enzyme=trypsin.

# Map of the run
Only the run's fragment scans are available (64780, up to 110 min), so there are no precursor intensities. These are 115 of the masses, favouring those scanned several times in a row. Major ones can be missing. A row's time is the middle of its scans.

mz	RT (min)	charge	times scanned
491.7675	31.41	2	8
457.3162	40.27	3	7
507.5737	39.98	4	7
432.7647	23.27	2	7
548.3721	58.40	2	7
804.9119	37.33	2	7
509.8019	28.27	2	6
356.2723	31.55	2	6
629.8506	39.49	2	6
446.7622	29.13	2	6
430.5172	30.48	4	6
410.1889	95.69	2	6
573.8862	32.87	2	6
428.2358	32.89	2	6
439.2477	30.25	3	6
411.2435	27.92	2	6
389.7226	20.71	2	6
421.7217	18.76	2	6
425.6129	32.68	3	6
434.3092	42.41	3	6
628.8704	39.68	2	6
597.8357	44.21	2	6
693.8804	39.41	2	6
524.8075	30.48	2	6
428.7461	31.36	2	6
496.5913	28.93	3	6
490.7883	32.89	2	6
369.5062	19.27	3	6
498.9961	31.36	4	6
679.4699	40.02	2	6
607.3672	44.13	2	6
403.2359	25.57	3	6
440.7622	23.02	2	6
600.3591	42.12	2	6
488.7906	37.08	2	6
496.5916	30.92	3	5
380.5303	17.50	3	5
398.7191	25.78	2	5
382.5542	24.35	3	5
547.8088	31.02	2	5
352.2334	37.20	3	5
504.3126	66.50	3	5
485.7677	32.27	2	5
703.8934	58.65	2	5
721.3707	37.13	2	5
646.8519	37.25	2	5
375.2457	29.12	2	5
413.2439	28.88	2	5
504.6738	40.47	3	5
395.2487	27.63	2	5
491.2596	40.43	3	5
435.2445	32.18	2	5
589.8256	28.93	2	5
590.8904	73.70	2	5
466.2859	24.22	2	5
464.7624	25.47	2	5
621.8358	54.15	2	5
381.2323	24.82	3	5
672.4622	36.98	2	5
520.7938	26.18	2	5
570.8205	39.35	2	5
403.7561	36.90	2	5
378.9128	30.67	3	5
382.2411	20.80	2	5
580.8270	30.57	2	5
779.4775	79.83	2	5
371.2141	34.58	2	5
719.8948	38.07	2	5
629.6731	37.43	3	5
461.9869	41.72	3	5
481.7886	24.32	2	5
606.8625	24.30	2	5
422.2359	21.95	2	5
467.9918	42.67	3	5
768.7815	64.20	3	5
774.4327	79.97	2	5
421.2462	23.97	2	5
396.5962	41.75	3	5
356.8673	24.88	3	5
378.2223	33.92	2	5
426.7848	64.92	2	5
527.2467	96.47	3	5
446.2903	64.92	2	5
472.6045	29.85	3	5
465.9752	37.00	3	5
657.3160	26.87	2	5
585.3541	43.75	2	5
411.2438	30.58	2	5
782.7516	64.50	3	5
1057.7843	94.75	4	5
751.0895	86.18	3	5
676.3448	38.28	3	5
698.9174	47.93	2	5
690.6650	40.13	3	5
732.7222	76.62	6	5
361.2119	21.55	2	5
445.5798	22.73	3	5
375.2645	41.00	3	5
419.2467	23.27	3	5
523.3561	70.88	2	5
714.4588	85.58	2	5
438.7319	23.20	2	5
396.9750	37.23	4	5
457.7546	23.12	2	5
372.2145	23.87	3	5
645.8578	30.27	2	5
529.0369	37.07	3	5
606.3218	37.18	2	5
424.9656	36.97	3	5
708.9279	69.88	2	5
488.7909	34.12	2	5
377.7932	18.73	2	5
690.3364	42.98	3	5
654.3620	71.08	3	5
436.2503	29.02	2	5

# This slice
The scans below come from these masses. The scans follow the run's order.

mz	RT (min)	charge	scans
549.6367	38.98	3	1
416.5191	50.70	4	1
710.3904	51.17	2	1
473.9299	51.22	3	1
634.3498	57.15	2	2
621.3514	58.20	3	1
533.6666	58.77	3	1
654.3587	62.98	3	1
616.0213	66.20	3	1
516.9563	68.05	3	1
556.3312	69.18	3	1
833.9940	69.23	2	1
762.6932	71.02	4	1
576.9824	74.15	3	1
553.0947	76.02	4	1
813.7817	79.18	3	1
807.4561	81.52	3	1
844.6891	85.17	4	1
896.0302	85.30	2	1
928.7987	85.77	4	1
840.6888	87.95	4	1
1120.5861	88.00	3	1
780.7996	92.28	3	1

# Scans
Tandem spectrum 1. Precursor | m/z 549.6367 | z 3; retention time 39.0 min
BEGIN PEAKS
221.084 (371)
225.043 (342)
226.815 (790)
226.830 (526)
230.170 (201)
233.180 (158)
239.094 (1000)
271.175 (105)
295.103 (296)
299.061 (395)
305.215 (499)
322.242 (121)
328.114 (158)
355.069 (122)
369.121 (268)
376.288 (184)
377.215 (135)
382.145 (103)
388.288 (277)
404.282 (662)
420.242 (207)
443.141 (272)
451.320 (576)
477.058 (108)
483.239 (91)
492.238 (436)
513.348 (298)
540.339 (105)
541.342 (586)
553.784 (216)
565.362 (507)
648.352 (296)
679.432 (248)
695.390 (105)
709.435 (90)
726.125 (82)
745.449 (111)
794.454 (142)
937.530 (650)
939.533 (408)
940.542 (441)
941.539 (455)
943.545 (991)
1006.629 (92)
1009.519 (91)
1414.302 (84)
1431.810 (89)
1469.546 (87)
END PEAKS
Best hit: (tmtpro)-VHPN(deam)DDVNK(tmtpro), 98%
Annotation: 271.175 (b2 2+) | 305.215 (cleaved tag) | 328.114 (int PN(deam)D) | 376.288 (a1) | 377.215 (b4 2+) | 404.282 (b1) | 443.141 (int PN(deam)DD) | 451.320 (y1) | 483.239 (b6-H2O 2+) | 492.238 (b6 2+) | 513.348 (a2) | 541.342 (b2) | 553.784 (y7 2+) | 565.362 (y2) | 1009.519 (y6)

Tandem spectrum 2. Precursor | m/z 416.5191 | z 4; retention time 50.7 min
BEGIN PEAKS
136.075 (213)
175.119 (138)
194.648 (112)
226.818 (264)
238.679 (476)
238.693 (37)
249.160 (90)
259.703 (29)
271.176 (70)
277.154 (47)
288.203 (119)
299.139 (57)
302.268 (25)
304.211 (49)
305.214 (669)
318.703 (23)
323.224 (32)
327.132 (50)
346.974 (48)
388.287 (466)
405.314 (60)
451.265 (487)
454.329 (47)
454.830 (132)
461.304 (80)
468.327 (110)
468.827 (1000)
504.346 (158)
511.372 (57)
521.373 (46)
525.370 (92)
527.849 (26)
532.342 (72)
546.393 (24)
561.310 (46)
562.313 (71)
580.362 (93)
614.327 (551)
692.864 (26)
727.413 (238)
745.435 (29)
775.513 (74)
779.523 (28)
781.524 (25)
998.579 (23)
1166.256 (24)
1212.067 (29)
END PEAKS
Best hit: K(tmtpro)AK(tmtpro)LYYLR, 95%
Annotation: 136.075 (imm(Y)) | 175.119 (y1) | 249.160 (int LY-CO) | 271.176 (y2-NH3) | 277.154 (int LY) | 288.203 (y2) | 299.139 (int YY-CO) | 305.214 (cleaved tag) | 327.132 (int YY) | 405.314 (a1) | 451.265 (y3) | 468.827 (b3 2+) | 504.346 (b2) | 525.370 (b4 2+) | 546.393 (int K(tmtpro)L) | 580.362 (y6 2+) | 614.327 (y4) | 727.413 (y5)

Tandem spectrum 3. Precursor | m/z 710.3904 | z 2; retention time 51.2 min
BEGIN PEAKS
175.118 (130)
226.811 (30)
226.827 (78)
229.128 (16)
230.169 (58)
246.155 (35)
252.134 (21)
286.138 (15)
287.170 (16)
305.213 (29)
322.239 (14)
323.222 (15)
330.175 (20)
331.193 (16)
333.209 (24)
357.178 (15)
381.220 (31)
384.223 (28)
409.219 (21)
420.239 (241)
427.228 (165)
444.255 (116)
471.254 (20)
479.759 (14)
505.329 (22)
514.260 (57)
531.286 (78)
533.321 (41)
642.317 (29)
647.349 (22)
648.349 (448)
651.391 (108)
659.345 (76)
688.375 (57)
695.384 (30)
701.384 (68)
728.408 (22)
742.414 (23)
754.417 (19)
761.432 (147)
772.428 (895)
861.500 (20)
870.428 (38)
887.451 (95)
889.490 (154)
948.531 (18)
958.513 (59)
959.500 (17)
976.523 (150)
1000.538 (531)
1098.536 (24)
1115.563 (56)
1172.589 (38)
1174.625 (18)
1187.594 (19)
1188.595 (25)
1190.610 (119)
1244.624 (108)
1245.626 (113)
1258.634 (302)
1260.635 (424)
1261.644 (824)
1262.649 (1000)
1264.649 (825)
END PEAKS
Best hit: (tmtpro)-DIDIQSPTAR, 99%
Annotation: 175.118 (y1) | 229.128 (y2-NH3) | 246.155 (y2) | 286.138 (int SPT) | 305.213 (cleaved tag) | 330.175 (y6 2+) | 357.178 (int DIQ) | 420.239 (b1) | 427.228 (y4-NH3) | 444.255 (y4) | 505.329 (a2) | 514.260 (y5-NH3) | 531.286 (y5) | 533.321 (b2) | 642.317 (y6-NH3) | 648.349 (b3) | 659.345 (y6) | 701.384 (parent-H2O 2+) | 754.417 (y7-H2O) | 761.432 (b4) | 772.428 (y7) | 861.500 (a5) | 870.428 (y8-NH3) | 887.451 (y8) | 889.490 (b5) | 948.531 (a6) | 958.513 (b6-H2O) | 959.500 (b6-NH3) | 976.523 (b6) | 1000.538 (y9) | 1174.625 (b8)

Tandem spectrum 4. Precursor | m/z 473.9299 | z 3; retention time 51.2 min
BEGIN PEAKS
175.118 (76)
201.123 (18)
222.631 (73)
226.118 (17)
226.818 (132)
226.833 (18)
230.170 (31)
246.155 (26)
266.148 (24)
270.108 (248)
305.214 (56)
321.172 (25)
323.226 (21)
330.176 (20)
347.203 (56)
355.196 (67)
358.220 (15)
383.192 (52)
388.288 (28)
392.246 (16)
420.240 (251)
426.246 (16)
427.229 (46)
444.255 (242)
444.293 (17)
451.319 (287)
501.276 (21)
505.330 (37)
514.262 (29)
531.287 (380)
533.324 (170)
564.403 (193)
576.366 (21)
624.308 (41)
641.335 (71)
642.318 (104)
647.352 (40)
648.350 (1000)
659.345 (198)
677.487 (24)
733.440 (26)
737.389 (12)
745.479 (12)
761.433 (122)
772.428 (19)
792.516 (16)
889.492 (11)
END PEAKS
Same neutral mass as scan 3, in a different charge state and at about the same time. Recurring here: that scan's b5, y1, y2, y4, y5, y6, y6 2+ and y7.
Best hit: (tmtpro)-DIDIQSPTAR, 99%
Annotation: 175.118 (y1) | 222.631 (y4 2+) | 246.155 (y2) | 266.148 (y5 2+) | 305.214 (cleaved tag) | 321.172 (y6-H2O 2+) | 330.176 (y6 2+) | 347.203 (y3) | 392.246 (a1) | 420.240 (b1) | 426.246 (y4-H2O) | 427.229 (y4-NH3) | 444.255 (y4) | 505.330 (a2) | 514.262 (y5-NH3) | 531.287 (y5) | 533.324 (b2) | 641.335 (y6-H2O) | 642.318 (y6-NH3) | 648.350 (b3) | 659.345 (y6) | 733.440 (a4) | 761.433 (b4) | 772.428 (y7) | 889.492 (b5)

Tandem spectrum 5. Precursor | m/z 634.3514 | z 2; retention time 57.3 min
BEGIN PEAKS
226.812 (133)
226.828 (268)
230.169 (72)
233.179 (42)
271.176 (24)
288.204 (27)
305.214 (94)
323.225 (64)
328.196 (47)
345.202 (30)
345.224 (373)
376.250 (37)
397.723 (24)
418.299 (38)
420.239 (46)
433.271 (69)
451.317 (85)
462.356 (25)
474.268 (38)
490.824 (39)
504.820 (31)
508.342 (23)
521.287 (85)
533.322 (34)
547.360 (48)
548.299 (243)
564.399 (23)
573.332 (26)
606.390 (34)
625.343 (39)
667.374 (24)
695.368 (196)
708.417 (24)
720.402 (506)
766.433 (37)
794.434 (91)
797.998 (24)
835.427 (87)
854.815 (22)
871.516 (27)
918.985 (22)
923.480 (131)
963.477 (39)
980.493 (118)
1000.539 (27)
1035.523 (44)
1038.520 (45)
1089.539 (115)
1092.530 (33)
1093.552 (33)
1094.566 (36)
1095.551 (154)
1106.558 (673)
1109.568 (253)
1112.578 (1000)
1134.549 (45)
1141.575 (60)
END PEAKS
Best hit: (tmtpro)-QDFVEGIR, 99%
Annotation: 271.176 (y2-NH3) | 288.204 (y2) | 305.214 (cleaved tag) | 328.196 (y3-NH3) | 345.224 (y3) | 433.271 (b1) | 474.268 (y4) | 548.299 (b2) | 573.332 (y5) | 625.343 (parent-H2O 2+) | 667.374 (a3) | 695.368 (b3) | 720.402 (y6) | 794.434 (b4) | 835.427 (y7) | 923.480 (b5) | 963.477 (b6-NH3) | 980.493 (b6)

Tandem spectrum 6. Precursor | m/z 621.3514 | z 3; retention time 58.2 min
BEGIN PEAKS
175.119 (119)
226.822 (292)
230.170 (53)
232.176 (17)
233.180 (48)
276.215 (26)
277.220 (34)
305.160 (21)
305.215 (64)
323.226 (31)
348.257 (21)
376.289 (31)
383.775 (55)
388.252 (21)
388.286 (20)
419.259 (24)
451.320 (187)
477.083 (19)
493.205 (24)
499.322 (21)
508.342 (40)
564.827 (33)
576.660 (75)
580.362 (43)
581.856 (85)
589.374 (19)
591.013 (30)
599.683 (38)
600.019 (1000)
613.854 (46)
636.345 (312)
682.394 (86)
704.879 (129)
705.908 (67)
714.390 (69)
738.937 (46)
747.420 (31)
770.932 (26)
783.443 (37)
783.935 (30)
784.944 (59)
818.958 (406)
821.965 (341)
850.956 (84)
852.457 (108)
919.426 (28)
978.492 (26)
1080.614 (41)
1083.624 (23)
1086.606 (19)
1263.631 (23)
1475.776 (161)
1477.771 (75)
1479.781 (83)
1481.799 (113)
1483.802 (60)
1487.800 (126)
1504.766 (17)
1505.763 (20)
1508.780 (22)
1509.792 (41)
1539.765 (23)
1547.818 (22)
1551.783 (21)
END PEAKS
Best hit: (tmtpro)-M(ox)K(tmtpro)LNDSNLFR, 90%
Annotation: 175.119 (y1) | 305.160 (y2-NH3) | 305.215 (cleaved tag) | 499.322 (b3 2+) | 600.019 (parent-CH4SO 3+) | 613.854 (b5 2+) | 636.345 (y5) | 705.908 (y9 2+) | 714.390 (b7 2+) | 770.932 (b8 2+) | 978.492 (y8)

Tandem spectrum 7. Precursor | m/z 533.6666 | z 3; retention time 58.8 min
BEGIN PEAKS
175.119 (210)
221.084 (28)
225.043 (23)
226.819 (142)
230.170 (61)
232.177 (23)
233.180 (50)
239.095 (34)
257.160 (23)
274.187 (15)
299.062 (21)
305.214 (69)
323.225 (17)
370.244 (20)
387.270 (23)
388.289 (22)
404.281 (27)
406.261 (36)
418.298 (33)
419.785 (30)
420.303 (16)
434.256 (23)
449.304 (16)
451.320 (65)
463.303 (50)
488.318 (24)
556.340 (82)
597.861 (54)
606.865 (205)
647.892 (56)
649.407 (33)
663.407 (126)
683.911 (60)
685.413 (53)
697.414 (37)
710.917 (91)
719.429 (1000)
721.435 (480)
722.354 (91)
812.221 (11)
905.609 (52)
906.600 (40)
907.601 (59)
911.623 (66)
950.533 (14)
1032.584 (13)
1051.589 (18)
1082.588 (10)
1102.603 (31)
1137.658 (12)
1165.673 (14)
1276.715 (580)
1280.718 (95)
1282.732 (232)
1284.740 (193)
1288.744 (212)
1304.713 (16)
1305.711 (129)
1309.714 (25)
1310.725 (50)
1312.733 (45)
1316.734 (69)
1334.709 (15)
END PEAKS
Best hit: (tmtpro)-TK(tmtpro)SWTLVR, 99%
Annotation: 175.119 (y1) | 257.160 (y2-NH3) | 274.187 (y2) | 305.214 (cleaved tag) | 370.244 (y3-NH3) | 387.270 (y3) | 406.261 (b1) | 419.785 (b2 2+) | 463.303 (b3 2+) | 488.318 (y4) | 556.340 (b4 2+) | 597.861 (b5-H2O 2+) | 606.865 (b5 2+) | 663.407 (b6 2+)

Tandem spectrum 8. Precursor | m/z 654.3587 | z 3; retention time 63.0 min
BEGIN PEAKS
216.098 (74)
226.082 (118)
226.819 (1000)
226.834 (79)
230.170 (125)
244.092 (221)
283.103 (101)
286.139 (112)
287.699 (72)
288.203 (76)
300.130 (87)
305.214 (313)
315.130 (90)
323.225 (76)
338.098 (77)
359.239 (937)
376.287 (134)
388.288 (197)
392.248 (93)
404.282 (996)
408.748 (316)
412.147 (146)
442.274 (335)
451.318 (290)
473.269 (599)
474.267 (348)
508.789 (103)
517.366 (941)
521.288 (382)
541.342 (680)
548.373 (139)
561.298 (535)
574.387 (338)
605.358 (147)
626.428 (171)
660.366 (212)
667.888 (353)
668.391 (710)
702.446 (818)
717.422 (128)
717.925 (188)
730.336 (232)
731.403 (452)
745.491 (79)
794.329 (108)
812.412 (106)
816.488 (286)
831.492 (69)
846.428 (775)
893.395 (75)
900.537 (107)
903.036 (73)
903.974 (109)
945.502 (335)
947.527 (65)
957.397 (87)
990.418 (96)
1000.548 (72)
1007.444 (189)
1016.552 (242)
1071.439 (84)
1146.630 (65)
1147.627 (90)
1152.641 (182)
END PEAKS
Best hit: (tmtpro)-VIGQNEAVDAVSN(deam)AIR, 99%
Annotation: 216.098 (int NE-CO) | 226.082 (int NE-H2O) | 244.092 (int NE) | 286.139 (int AVD) | 288.203 (y2) | 300.130 (int GQN) | 305.214 (cleaved tag) | 315.130 (int NEA) | 359.239 (y3) | 376.287 (a1) | 404.282 (b1) | 474.267 (y4) | 517.366 (b2) | 561.298 (y5) | 574.387 (b3) | 660.366 (y6) | 702.446 (b4) | 731.403 (y7) | 816.488 (b5) | 846.428 (y8) | 945.502 (y9)

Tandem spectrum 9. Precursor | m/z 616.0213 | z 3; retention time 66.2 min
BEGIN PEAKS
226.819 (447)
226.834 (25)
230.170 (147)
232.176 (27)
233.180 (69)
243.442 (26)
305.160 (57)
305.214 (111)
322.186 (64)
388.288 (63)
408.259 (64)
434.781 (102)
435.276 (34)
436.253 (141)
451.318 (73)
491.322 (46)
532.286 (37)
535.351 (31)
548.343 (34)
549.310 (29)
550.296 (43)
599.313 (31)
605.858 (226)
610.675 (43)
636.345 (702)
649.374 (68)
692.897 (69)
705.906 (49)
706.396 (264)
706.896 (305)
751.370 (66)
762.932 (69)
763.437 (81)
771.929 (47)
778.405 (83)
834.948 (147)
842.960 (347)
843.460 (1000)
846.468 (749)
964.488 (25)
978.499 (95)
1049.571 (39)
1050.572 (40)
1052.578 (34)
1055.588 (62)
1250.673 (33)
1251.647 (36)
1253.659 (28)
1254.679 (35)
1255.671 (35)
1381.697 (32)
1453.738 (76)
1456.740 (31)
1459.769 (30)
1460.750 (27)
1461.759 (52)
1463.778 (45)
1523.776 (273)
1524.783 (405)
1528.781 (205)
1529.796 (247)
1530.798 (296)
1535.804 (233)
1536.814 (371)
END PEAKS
Compared with scan 6, this peptide measures about 15.99 Da lighter. Shared peaks include scan 6's y5, y8 and y9 2+. Moved by the same mass, divided by the ion's charge: that scan's b3 2+ to 491.322, b5 2+ to 605.858, b7 2+ to 706.396, b8 2+ to 762.932.
Best hit: (tmtpro)-MK(tmtpro)LNDSNLFR, 99%
Annotation: 305.160 (y2-NH3) | 305.214 (cleaved tag) | 322.186 (y2) | 408.259 (a1) | 434.781 (b2 2+) | 436.253 (b1) | 491.322 (b3 2+) | 532.286 (y4-NH3) | 548.343 (b4 2+) | 549.310 (y4) | 605.858 (b5 2+) | 636.345 (y5) | 649.374 (b6 2+) | 705.906 (y9 2+) | 706.396 (b7 2+) | 706.896 (b7 2+ iso1) | 751.370 (y6) | 762.932 (b8 2+) | 763.437 (b8 2+ iso1) | 978.499 (y8)

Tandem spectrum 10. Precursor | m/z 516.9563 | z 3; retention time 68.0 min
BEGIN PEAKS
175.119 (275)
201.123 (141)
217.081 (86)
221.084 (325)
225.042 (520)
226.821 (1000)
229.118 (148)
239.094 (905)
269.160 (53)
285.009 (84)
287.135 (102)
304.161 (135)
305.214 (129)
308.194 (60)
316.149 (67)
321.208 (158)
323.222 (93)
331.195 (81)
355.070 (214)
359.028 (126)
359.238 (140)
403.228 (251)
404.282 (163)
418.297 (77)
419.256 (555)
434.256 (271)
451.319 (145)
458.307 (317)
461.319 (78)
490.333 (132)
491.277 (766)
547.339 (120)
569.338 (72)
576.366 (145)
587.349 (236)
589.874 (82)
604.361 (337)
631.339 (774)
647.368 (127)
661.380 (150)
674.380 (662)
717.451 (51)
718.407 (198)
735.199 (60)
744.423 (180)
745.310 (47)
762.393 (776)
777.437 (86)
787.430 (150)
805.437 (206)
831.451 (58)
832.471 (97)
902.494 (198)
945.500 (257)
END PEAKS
Best hit: (tmtpro)-EGLGGSLDLVER, 99%
Annotation: 175.119 (y1) | 287.135 (y2-NH3) | 304.161 (y2) | 305.214 (cleaved tag) | 316.149 (int SLD) | 403.228 (y3) | 434.256 (b1) | 491.277 (b2) | 576.366 (a3) | 604.361 (b3) | 631.339 (y5) | 661.380 (b4) | 718.407 (b5) | 744.423 (y6) | 777.437 (a6) | 787.430 (b6-H2O) | 805.437 (b6) | 831.451 (y7) | 945.500 (y9)

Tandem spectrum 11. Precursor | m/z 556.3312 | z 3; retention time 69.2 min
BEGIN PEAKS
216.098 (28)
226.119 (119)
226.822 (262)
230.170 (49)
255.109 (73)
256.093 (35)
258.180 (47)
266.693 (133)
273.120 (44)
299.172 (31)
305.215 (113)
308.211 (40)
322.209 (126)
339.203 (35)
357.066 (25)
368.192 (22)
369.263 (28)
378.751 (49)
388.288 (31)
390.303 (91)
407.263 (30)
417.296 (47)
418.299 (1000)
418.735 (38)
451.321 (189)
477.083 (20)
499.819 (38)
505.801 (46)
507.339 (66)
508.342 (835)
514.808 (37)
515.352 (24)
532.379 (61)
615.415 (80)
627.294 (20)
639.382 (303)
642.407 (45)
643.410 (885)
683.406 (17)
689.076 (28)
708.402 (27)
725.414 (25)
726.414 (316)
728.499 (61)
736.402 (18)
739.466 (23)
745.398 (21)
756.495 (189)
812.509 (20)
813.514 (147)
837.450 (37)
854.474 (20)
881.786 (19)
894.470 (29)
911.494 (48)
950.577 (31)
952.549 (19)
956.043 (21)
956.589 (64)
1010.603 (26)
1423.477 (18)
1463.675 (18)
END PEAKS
Best hit: (tmtpro)-LPQLGQSMGK(tmtpro), 99%
Annotation: 216.098 (int QS) | 226.119 (int PQ) | 255.109 (int GQS-H2O) | 273.120 (int GQS) | 299.172 (int QLG) | 305.215 (cleaved tag) | 339.203 (int PQL) | 390.303 (a1) | 418.299 (b1) | 418.735 (y5-H2O 2+) | 451.321 (y1) | 508.342 (y2) | 515.352 (b2) | 615.415 (a3) | 639.382 (y3) | 643.410 (b3) | 708.402 (y4-H2O) | 726.414 (y4) | 728.499 (a4) | 739.466 (b4-NH3) | 756.495 (b4) | 813.514 (b5) | 837.450 (y5-NH3) | 854.474 (y5) | 894.470 (y6-NH3) | 911.494 (y6) | 1010.603 (b7-H2O)

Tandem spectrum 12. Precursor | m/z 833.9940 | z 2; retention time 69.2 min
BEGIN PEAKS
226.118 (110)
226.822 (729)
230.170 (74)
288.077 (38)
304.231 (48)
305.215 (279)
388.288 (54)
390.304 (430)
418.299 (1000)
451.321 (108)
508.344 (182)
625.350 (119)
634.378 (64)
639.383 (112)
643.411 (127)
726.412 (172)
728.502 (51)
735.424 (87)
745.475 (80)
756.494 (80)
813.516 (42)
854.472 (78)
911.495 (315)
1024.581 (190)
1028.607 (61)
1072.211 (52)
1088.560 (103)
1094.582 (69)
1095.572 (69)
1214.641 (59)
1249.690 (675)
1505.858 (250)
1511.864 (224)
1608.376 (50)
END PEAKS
Same neutral mass as scan 11, at another charge and at about the same time. Recurring here: that scan's b4, b5, y1, y2, y3, y4, y5 and y6.
Best hit: (tmtpro)-LPQLGQSMGK(tmtpro), 99%
Annotation: 226.118 (int PQ) | 305.215 (cleaved tag) | 390.304 (a1) | 418.299 (b1) | 451.321 (y1) | 508.344 (y2) | 625.350 (y9 2+) | 639.383 (y3) | 643.411 (b3) | 726.412 (y4) | 728.502 (a4) | 756.494 (b4) | 813.516 (b5) | 854.472 (y5) | 911.495 (y6) | 1024.581 (y7) | 1028.607 (b7) | 1249.690 (y9)

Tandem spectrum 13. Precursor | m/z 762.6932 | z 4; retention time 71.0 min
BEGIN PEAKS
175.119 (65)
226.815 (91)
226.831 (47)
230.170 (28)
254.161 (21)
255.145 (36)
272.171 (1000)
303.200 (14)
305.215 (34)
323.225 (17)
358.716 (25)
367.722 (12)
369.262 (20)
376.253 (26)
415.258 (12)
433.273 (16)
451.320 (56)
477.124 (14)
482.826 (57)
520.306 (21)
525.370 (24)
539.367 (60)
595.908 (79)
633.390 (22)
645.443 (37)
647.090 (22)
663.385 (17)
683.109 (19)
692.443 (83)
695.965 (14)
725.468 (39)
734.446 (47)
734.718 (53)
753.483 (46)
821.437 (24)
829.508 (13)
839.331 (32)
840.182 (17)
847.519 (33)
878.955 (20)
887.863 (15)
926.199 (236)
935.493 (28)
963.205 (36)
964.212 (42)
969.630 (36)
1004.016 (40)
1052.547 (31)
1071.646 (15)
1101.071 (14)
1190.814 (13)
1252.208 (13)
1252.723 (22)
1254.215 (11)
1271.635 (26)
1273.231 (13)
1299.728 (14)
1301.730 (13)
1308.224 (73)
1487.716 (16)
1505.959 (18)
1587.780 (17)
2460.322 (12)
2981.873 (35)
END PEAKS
Best hit: (tmtpro)-K(tmtpro)LNLLVTDK(tmtpro)HVEGWDDPR, 99%
Annotation: 175.119 (y1) | 254.161 (y2-H2O) | 255.145 (y2-NH3) | 272.171 (y2) | 305.215 (cleaved tag) | 369.262 (b1 2+) | 482.826 (b3 2+) | 539.367 (b4 2+) | 595.908 (b5 2+) | 645.443 (b6 2+) | 692.443 (b10 3+) | 695.965 (b7 2+) | 725.468 (b11 3+) | 753.483 (b8 2+) | 887.863 (b15 3+) | 926.199 (b16 3+) | 969.630 (b9 2+) | 1190.814 (b5) | 1505.959 (b8)

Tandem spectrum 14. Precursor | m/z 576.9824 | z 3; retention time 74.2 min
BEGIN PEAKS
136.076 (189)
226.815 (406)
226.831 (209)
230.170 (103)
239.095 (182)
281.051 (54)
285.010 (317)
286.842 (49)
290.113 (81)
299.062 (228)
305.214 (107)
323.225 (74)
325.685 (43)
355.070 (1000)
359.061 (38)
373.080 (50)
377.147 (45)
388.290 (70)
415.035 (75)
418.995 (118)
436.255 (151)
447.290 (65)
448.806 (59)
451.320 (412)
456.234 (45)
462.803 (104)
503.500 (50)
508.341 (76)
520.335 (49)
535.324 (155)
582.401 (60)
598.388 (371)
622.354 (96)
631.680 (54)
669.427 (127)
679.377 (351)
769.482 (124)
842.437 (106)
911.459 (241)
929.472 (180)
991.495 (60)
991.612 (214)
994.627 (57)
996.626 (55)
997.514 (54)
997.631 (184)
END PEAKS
Best hit: (tmtpro)-MVSGYSMAFK(tmtpro), 99%
Annotation: 136.076 (imm(Y)) | 305.214 (cleaved tag) | 436.255 (b1) | 451.320 (y1) | 535.324 (b2) | 598.388 (y2) | 622.354 (b3) | 669.427 (y3) | 679.377 (b4) | 842.437 (b5) | 911.459 (b6-H2O) | 929.472 (b6)

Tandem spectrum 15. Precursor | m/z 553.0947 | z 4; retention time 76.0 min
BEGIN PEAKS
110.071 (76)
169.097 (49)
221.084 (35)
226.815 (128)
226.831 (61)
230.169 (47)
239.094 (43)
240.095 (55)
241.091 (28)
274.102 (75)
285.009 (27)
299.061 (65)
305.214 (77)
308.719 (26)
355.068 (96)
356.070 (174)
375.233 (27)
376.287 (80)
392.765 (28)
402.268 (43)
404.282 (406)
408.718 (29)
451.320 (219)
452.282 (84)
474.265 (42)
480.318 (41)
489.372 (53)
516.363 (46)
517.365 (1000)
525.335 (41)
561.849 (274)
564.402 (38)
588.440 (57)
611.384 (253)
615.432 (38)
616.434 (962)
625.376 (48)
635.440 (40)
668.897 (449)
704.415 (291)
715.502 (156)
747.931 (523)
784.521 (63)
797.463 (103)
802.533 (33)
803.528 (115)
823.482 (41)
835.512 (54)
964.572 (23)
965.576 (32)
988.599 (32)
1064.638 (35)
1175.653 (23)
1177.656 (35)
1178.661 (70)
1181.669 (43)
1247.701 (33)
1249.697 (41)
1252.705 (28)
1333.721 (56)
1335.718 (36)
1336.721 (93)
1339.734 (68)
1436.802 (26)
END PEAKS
Best hit: (tmtpro)-VLVVSADVYRPAAIK(tmtpro), 99%
Annotation: 169.097 (int PA) | 274.102 (int SAD) | 305.214 (cleaved tag) | 376.287 (a1) | 402.268 (y5 2+) | 404.282 (b1) | 451.320 (y1) | 480.318 (y6 2+) | 489.372 (a2) | 517.365 (b2) | 561.849 (y7 2+) | 564.402 (y2) | 588.440 (a3) | 611.384 (y8 2+) | 616.434 (b3) | 635.440 (y3) | 668.897 (y9 2+) | 704.415 (y10 2+) | 715.502 (b4) | 747.931 (y11 2+) | 784.521 (b5-H2O) | 797.463 (y12 2+) | 802.533 (b5) | 803.528 (y5) | 823.482 (b13 2+) | 988.599 (b7)

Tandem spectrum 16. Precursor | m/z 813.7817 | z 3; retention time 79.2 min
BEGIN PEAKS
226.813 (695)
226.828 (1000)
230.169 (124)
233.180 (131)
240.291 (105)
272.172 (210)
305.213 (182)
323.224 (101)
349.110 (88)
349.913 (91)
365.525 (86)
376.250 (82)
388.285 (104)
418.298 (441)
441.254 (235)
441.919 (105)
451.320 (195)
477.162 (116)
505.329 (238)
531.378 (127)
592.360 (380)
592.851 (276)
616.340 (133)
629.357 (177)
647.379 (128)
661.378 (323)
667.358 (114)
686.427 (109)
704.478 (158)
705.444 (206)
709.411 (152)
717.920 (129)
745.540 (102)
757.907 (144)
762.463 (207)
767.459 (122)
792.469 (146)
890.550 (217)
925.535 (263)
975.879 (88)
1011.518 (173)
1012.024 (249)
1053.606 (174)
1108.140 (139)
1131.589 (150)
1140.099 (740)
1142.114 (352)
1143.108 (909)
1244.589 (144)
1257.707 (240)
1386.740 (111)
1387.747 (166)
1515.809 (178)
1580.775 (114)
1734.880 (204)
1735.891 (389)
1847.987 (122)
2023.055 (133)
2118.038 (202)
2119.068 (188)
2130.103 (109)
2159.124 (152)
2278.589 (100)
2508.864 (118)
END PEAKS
Best hit: (tmtpro)-LSSIGYQEGFYWK(tmtpro)PR, 99%
Annotation: 272.172 (y2) | 305.213 (cleaved tag) | 418.298 (b1) | 505.329 (b2) | 592.360 (b3) | 629.357 (y7 2+) | 704.478 (y3) | 705.444 (b4) | 757.907 (y9 2+) | 762.463 (b5) | 890.550 (y4) | 925.535 (b6) | 1011.518 (y14 2+) | 1012.024 (y14 2+ iso1) | 1053.606 (b7) | 1257.707 (y7) | 1386.740 (b10) | 1387.747 (b10 iso1) | 1734.880 (y11) | 1735.891 (b12) | 1847.987 (y12)

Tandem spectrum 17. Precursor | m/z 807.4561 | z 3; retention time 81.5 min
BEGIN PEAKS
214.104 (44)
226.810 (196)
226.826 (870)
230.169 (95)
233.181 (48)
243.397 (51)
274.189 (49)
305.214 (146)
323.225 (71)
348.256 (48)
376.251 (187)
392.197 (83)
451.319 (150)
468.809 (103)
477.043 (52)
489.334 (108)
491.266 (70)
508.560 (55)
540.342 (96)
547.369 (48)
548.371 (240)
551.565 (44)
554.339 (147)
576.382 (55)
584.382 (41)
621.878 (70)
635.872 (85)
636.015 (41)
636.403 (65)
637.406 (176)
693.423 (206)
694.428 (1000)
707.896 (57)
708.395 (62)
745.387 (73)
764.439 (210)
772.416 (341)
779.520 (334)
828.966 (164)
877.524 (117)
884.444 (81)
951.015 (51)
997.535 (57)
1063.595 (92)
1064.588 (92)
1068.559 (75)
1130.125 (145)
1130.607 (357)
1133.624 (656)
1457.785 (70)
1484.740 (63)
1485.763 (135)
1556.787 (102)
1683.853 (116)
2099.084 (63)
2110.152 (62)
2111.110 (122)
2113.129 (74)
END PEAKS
Best hit: (tmtpro)-K(tmtpro)GAAGNYSGEIPFFVVR, 99%
Annotation: 274.189 (y2) | 305.214 (cleaved tag) | 468.809 (b4 2+) | 554.339 (b6 2+) | 635.872 (b7 2+) | 707.896 (b9 2+) | 708.395 (b9 2+ iso1) | 764.439 (y6) | 772.416 (b10 2+) | 828.966 (b11 2+) | 877.524 (y7) | 951.015 (b13 2+) | 1063.595 (y9) | 1484.740 (y13) | 1683.853 (y16)

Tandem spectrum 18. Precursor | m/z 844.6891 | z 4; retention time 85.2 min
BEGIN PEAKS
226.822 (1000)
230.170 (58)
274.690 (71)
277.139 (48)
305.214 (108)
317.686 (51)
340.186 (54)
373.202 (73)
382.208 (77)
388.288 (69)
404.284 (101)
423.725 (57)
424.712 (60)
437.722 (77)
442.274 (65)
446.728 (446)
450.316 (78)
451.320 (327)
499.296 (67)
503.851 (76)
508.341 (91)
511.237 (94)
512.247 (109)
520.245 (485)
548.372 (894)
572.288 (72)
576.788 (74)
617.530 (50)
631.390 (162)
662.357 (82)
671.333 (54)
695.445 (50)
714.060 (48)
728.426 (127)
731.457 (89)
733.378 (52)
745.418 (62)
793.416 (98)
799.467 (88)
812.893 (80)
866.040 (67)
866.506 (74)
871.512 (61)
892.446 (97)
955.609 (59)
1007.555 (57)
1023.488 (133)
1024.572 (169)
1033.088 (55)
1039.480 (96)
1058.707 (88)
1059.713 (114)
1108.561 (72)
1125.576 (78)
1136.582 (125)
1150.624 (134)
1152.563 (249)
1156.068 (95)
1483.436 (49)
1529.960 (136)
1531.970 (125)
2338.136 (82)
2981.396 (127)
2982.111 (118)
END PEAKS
Best hit: (tmtpro)-HGYTEM(ox)IPPFMVNSNSLLGTGNFPK(tmtpro), 85%; else (tmtpro)-HGYTEMIPPFM(ox)VNSNSLLGTGNFPK(tmtpro), 10%
Annotation (first sequence): 274.690 (y2 2+) | 305.214 (cleaved tag) | 373.202 (b4-H2O 2+) | 382.208 (b4 2+) | 437.722 (b5-H2O 2+) | 442.274 (b1) | 446.728 (b5 2+) | 451.320 (y1) | 499.296 (b2) | 511.237 (b6-H2O 2+) | 520.245 (b6 2+) | 548.372 (y2) | 572.288 (int PPFMV) | 576.788 (b7 2+) | 662.357 (b3) | 695.445 (y3) | 812.893 (b11 2+) | 866.506 (y5) | 892.446 (b5) | 1007.555 (y7-NH3) | 1024.572 (y7) | 1039.480 (b6) | 1152.563 (b7)

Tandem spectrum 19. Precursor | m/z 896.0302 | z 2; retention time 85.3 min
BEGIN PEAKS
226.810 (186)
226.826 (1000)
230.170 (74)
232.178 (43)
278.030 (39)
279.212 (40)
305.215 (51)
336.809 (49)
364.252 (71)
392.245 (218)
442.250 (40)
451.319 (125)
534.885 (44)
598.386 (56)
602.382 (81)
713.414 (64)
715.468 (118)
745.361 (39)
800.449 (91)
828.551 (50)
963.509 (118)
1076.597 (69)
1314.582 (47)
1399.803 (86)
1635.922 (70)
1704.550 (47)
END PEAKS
Best hit: (tmtpro)-SPILLYSDFK(tmtpro), 99%
Annotation: 305.215 (cleaved tag) | 364.252 (a1) | 392.245 (b1) | 451.319 (y1) | 598.386 (y2) | 602.382 (b3) | 713.414 (y3) | 715.468 (b4) | 800.449 (y4) | 828.551 (b5) | 963.509 (y5) | 1076.597 (y6) | 1399.803 (y9)

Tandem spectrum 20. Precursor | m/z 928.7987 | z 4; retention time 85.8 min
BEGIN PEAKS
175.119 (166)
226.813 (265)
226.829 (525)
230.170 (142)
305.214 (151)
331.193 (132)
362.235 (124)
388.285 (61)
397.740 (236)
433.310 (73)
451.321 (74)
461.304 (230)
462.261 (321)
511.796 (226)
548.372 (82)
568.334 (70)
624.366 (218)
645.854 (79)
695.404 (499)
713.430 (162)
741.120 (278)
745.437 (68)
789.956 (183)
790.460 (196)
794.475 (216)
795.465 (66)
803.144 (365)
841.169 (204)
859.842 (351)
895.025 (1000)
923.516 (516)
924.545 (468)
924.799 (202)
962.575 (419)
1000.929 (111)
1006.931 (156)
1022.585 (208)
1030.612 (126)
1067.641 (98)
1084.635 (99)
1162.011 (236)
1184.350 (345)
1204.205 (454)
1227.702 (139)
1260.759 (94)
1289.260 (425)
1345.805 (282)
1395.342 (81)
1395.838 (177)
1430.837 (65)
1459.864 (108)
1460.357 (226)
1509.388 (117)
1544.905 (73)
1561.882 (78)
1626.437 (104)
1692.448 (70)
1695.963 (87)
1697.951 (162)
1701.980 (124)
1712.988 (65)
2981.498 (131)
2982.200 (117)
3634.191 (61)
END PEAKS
Best hit: (tmtpro)-GVYAVEVLGLGEK(tmtpro)PLPGVANIGTRPTVAGIR, 99%
Annotation: 175.119 (y1) | 305.214 (cleaved tag) | 362.235 (b1) | 433.310 (a2) | 461.304 (b2) | 624.366 (b3) | 695.404 (b4) | 713.430 (y7) | 741.120 (y19 3+) | 789.956 (y16 2+) | 790.460 (y16 2+ iso1) | 794.475 (b5) | 803.144 (y21 3+) | 859.842 (y23 3+) | 895.025 (y18 2+) | 923.516 (b6) | 924.545 (parent-NH3 4+) | 924.799 (parent-NH3 4+ iso1) | 962.575 (b13 2+) | 1022.585 (b7) | 1067.641 (b15 2+) | 1084.635 (y29 3+) | 1204.205 (y21 2+) | 1260.759 (y22 2+) | 1289.260 (y23 2+) | 1345.805 (y24 2+) | 1395.342 (y25 2+) | 1395.838 (y25 2+ iso1) | 1459.864 (y26 2+) | 1460.357 (y26 2+ iso1) | 1509.388 (y27 2+) | 1544.905 (y28 2+) | 1561.882 (y16-NH3) | 1626.437 (y29 2+) | 1712.988 (b29 2+)

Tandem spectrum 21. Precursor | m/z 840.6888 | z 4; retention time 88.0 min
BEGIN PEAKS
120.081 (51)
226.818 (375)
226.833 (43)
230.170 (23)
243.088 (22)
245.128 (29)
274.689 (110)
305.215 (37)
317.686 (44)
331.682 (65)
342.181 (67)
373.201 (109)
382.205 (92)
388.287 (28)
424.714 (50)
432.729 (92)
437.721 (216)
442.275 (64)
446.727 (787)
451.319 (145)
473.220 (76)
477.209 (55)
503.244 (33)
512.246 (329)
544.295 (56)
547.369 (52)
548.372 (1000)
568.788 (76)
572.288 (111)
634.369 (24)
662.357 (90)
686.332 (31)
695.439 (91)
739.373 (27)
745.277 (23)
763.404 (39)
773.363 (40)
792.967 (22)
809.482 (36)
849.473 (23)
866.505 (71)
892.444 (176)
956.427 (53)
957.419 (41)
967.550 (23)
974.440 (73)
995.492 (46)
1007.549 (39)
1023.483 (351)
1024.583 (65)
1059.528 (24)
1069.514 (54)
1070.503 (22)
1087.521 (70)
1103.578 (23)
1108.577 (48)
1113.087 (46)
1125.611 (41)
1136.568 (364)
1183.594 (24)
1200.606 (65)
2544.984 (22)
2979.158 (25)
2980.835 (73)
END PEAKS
Compared with scan 18, this peptide measures about 16.00 Da lighter. The peaks in common include scan 18's b4 2+, b5, b5 2+, y1, y2, y2 2+, y3 and y5. Moved by the same mass, divided by the ion's charge: scan 18's b6 to 1023.483, b6 2+ to 512.246, b7 to 1136.568, b7 2+ to 568.788.
Best hit: (tmtpro)-HGYTEMIPPFMVNSNSLLGTGNFPK(tmtpro), 99%
Annotation: 120.081 (imm(F)) | 245.128 (int PF) | 274.689 (y2 2+) | 305.215 (cleaved tag) | 331.682 (b3 2+) | 342.181 (int MIP) | 373.201 (b4-H2O 2+) | 382.205 (b4 2+) | 437.721 (b5-H2O 2+) | 442.275 (b1) | 446.727 (b5 2+) | 451.319 (y1) | 473.220 (int PPFM) | 503.244 (b6-H2O 2+) | 512.246 (b6 2+) | 548.372 (y2) | 568.788 (b7 2+) | 572.288 (int PPFMV) | 662.357 (b3) | 686.332 (int PPFMVN) | 695.439 (y3) | 739.373 (b10 2+) | 763.404 (b4) | 809.482 (y4) | 849.473 (y5-NH3) | 866.505 (y5) | 892.444 (b5) | 967.550 (y6) | 995.492 (a6) | 1007.549 (y7-NH3) | 1023.483 (b6) | 1103.578 (y18-H2O 2+) | 1108.577 (a7) | 1136.568 (b7)

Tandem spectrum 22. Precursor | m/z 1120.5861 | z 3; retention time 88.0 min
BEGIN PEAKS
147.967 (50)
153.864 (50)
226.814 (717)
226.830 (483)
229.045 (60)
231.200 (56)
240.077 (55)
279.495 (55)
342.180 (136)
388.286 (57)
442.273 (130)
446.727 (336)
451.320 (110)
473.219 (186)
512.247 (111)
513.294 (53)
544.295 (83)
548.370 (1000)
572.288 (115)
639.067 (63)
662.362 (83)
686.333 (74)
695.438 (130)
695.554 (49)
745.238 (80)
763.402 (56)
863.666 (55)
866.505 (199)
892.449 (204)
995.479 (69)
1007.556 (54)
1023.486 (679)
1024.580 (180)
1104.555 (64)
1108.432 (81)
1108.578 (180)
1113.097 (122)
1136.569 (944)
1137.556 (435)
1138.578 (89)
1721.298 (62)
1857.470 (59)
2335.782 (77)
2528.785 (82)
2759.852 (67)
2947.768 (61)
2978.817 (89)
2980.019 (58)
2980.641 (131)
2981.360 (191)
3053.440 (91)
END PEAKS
Same neutral mass as scan 21, at another charge and at about the same time. The peaks in common include that scan's b5 2+, b6, b6 2+, b7, y1, y2, y3 and y5.
Best hit: (tmtpro)-HGYTEMIPPFMVNSNSLLGTGNFPK(tmtpro), 90%
Annotation: 342.180 (int PPF) | 442.273 (b1) | 446.727 (b5 2+) | 451.320 (y1) | 473.219 (int PPFM) | 512.247 (b6 2+) | 548.370 (y2) | 572.288 (int PPFMV) | 662.362 (b3) | 686.333 (int PPFMVN) | 695.438 (y3) | 763.402 (b4) | 866.505 (y5) | 892.449 (b5) | 1007.556 (y7-NH3) | 1023.486 (b6) | 1024.580 (y7) | 1108.578 (a7) | 1136.569 (b7)

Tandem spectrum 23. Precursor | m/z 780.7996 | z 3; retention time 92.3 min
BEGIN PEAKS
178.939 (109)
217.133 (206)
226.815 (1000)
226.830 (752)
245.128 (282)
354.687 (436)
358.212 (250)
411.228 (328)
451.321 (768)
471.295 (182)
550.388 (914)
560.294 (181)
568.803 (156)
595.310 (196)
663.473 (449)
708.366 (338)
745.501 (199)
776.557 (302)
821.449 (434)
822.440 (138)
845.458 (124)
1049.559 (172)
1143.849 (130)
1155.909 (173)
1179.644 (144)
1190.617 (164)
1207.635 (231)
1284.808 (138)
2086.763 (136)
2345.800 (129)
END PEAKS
Best hit: (tmtpro)-M(ox)QQILDSAPFLLIVK(tmtpro), 99%
Annotation: 217.133 (int PF-CO) | 245.128 (int PF) | 358.212 (int PFL) | 451.321 (y1) | 471.295 (int PFLL) | 550.388 (y2) | 663.473 (y3) | 708.366 (b3) | 776.557 (y4) | 821.449 (b4) | 1049.559 (b6) | 1190.617 (b8-NH3) | 1207.635 (b8)

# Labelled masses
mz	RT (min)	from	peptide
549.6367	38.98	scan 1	(tmtpro)-VHPN(deam)DDVNK(tmtpro)
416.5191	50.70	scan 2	K(tmtpro)AK(tmtpro)LYYLR
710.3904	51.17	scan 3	(tmtpro)-DIDIQSPTAR
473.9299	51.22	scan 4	(tmtpro)-DIDIQSPTAR
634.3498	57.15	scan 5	(tmtpro)-QDFVEGIR
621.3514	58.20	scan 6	(tmtpro)-M(ox)K(tmtpro)LNDSNLFR
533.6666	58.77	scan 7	(tmtpro)-TK(tmtpro)SWTLVR
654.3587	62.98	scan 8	(tmtpro)-VIGQNEAVDAVSN(deam)AIR
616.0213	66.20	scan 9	(tmtpro)-MK(tmtpro)LNDSNLFR
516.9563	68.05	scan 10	(tmtpro)-EGLGGSLDLVER
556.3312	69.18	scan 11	(tmtpro)-LPQLGQSMGK(tmtpro)
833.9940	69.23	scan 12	(tmtpro)-LPQLGQSMGK(tmtpro)
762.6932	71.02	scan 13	(tmtpro)-K(tmtpro)LNLLVTDK(tmtpro)HVEGWDDPR
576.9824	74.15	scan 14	(tmtpro)-MVSGYSMAFK(tmtpro)
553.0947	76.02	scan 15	(tmtpro)-VLVVSADVYRPAAIK(tmtpro)
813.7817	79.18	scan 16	(tmtpro)-LSSIGYQEGFYWK(tmtpro)PR
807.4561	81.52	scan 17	(tmtpro)-K(tmtpro)GAAGNYSGEIPFFVVR
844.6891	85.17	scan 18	(tmtpro)-HGYTEM(ox)IPPFMVNSNSLLGTGNFPK(tmtpro) (site uncertain)
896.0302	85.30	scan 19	(tmtpro)-SPILLYSDFK(tmtpro)
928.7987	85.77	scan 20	(tmtpro)-GVYAVEVLGLGEK(tmtpro)PLPGVANIGTRPTVAGIR
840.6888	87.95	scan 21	(tmtpro)-HGYTEMIPPFMVNSNSLLGTGNFPK(tmtpro)
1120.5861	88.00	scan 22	(tmtpro)-HGYTEMIPPFMVNSNSLLGTGNFPK(tmtpro)
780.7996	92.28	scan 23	(tmtpro)-M(ox)QQILDSAPFLLIVK(tmtpro)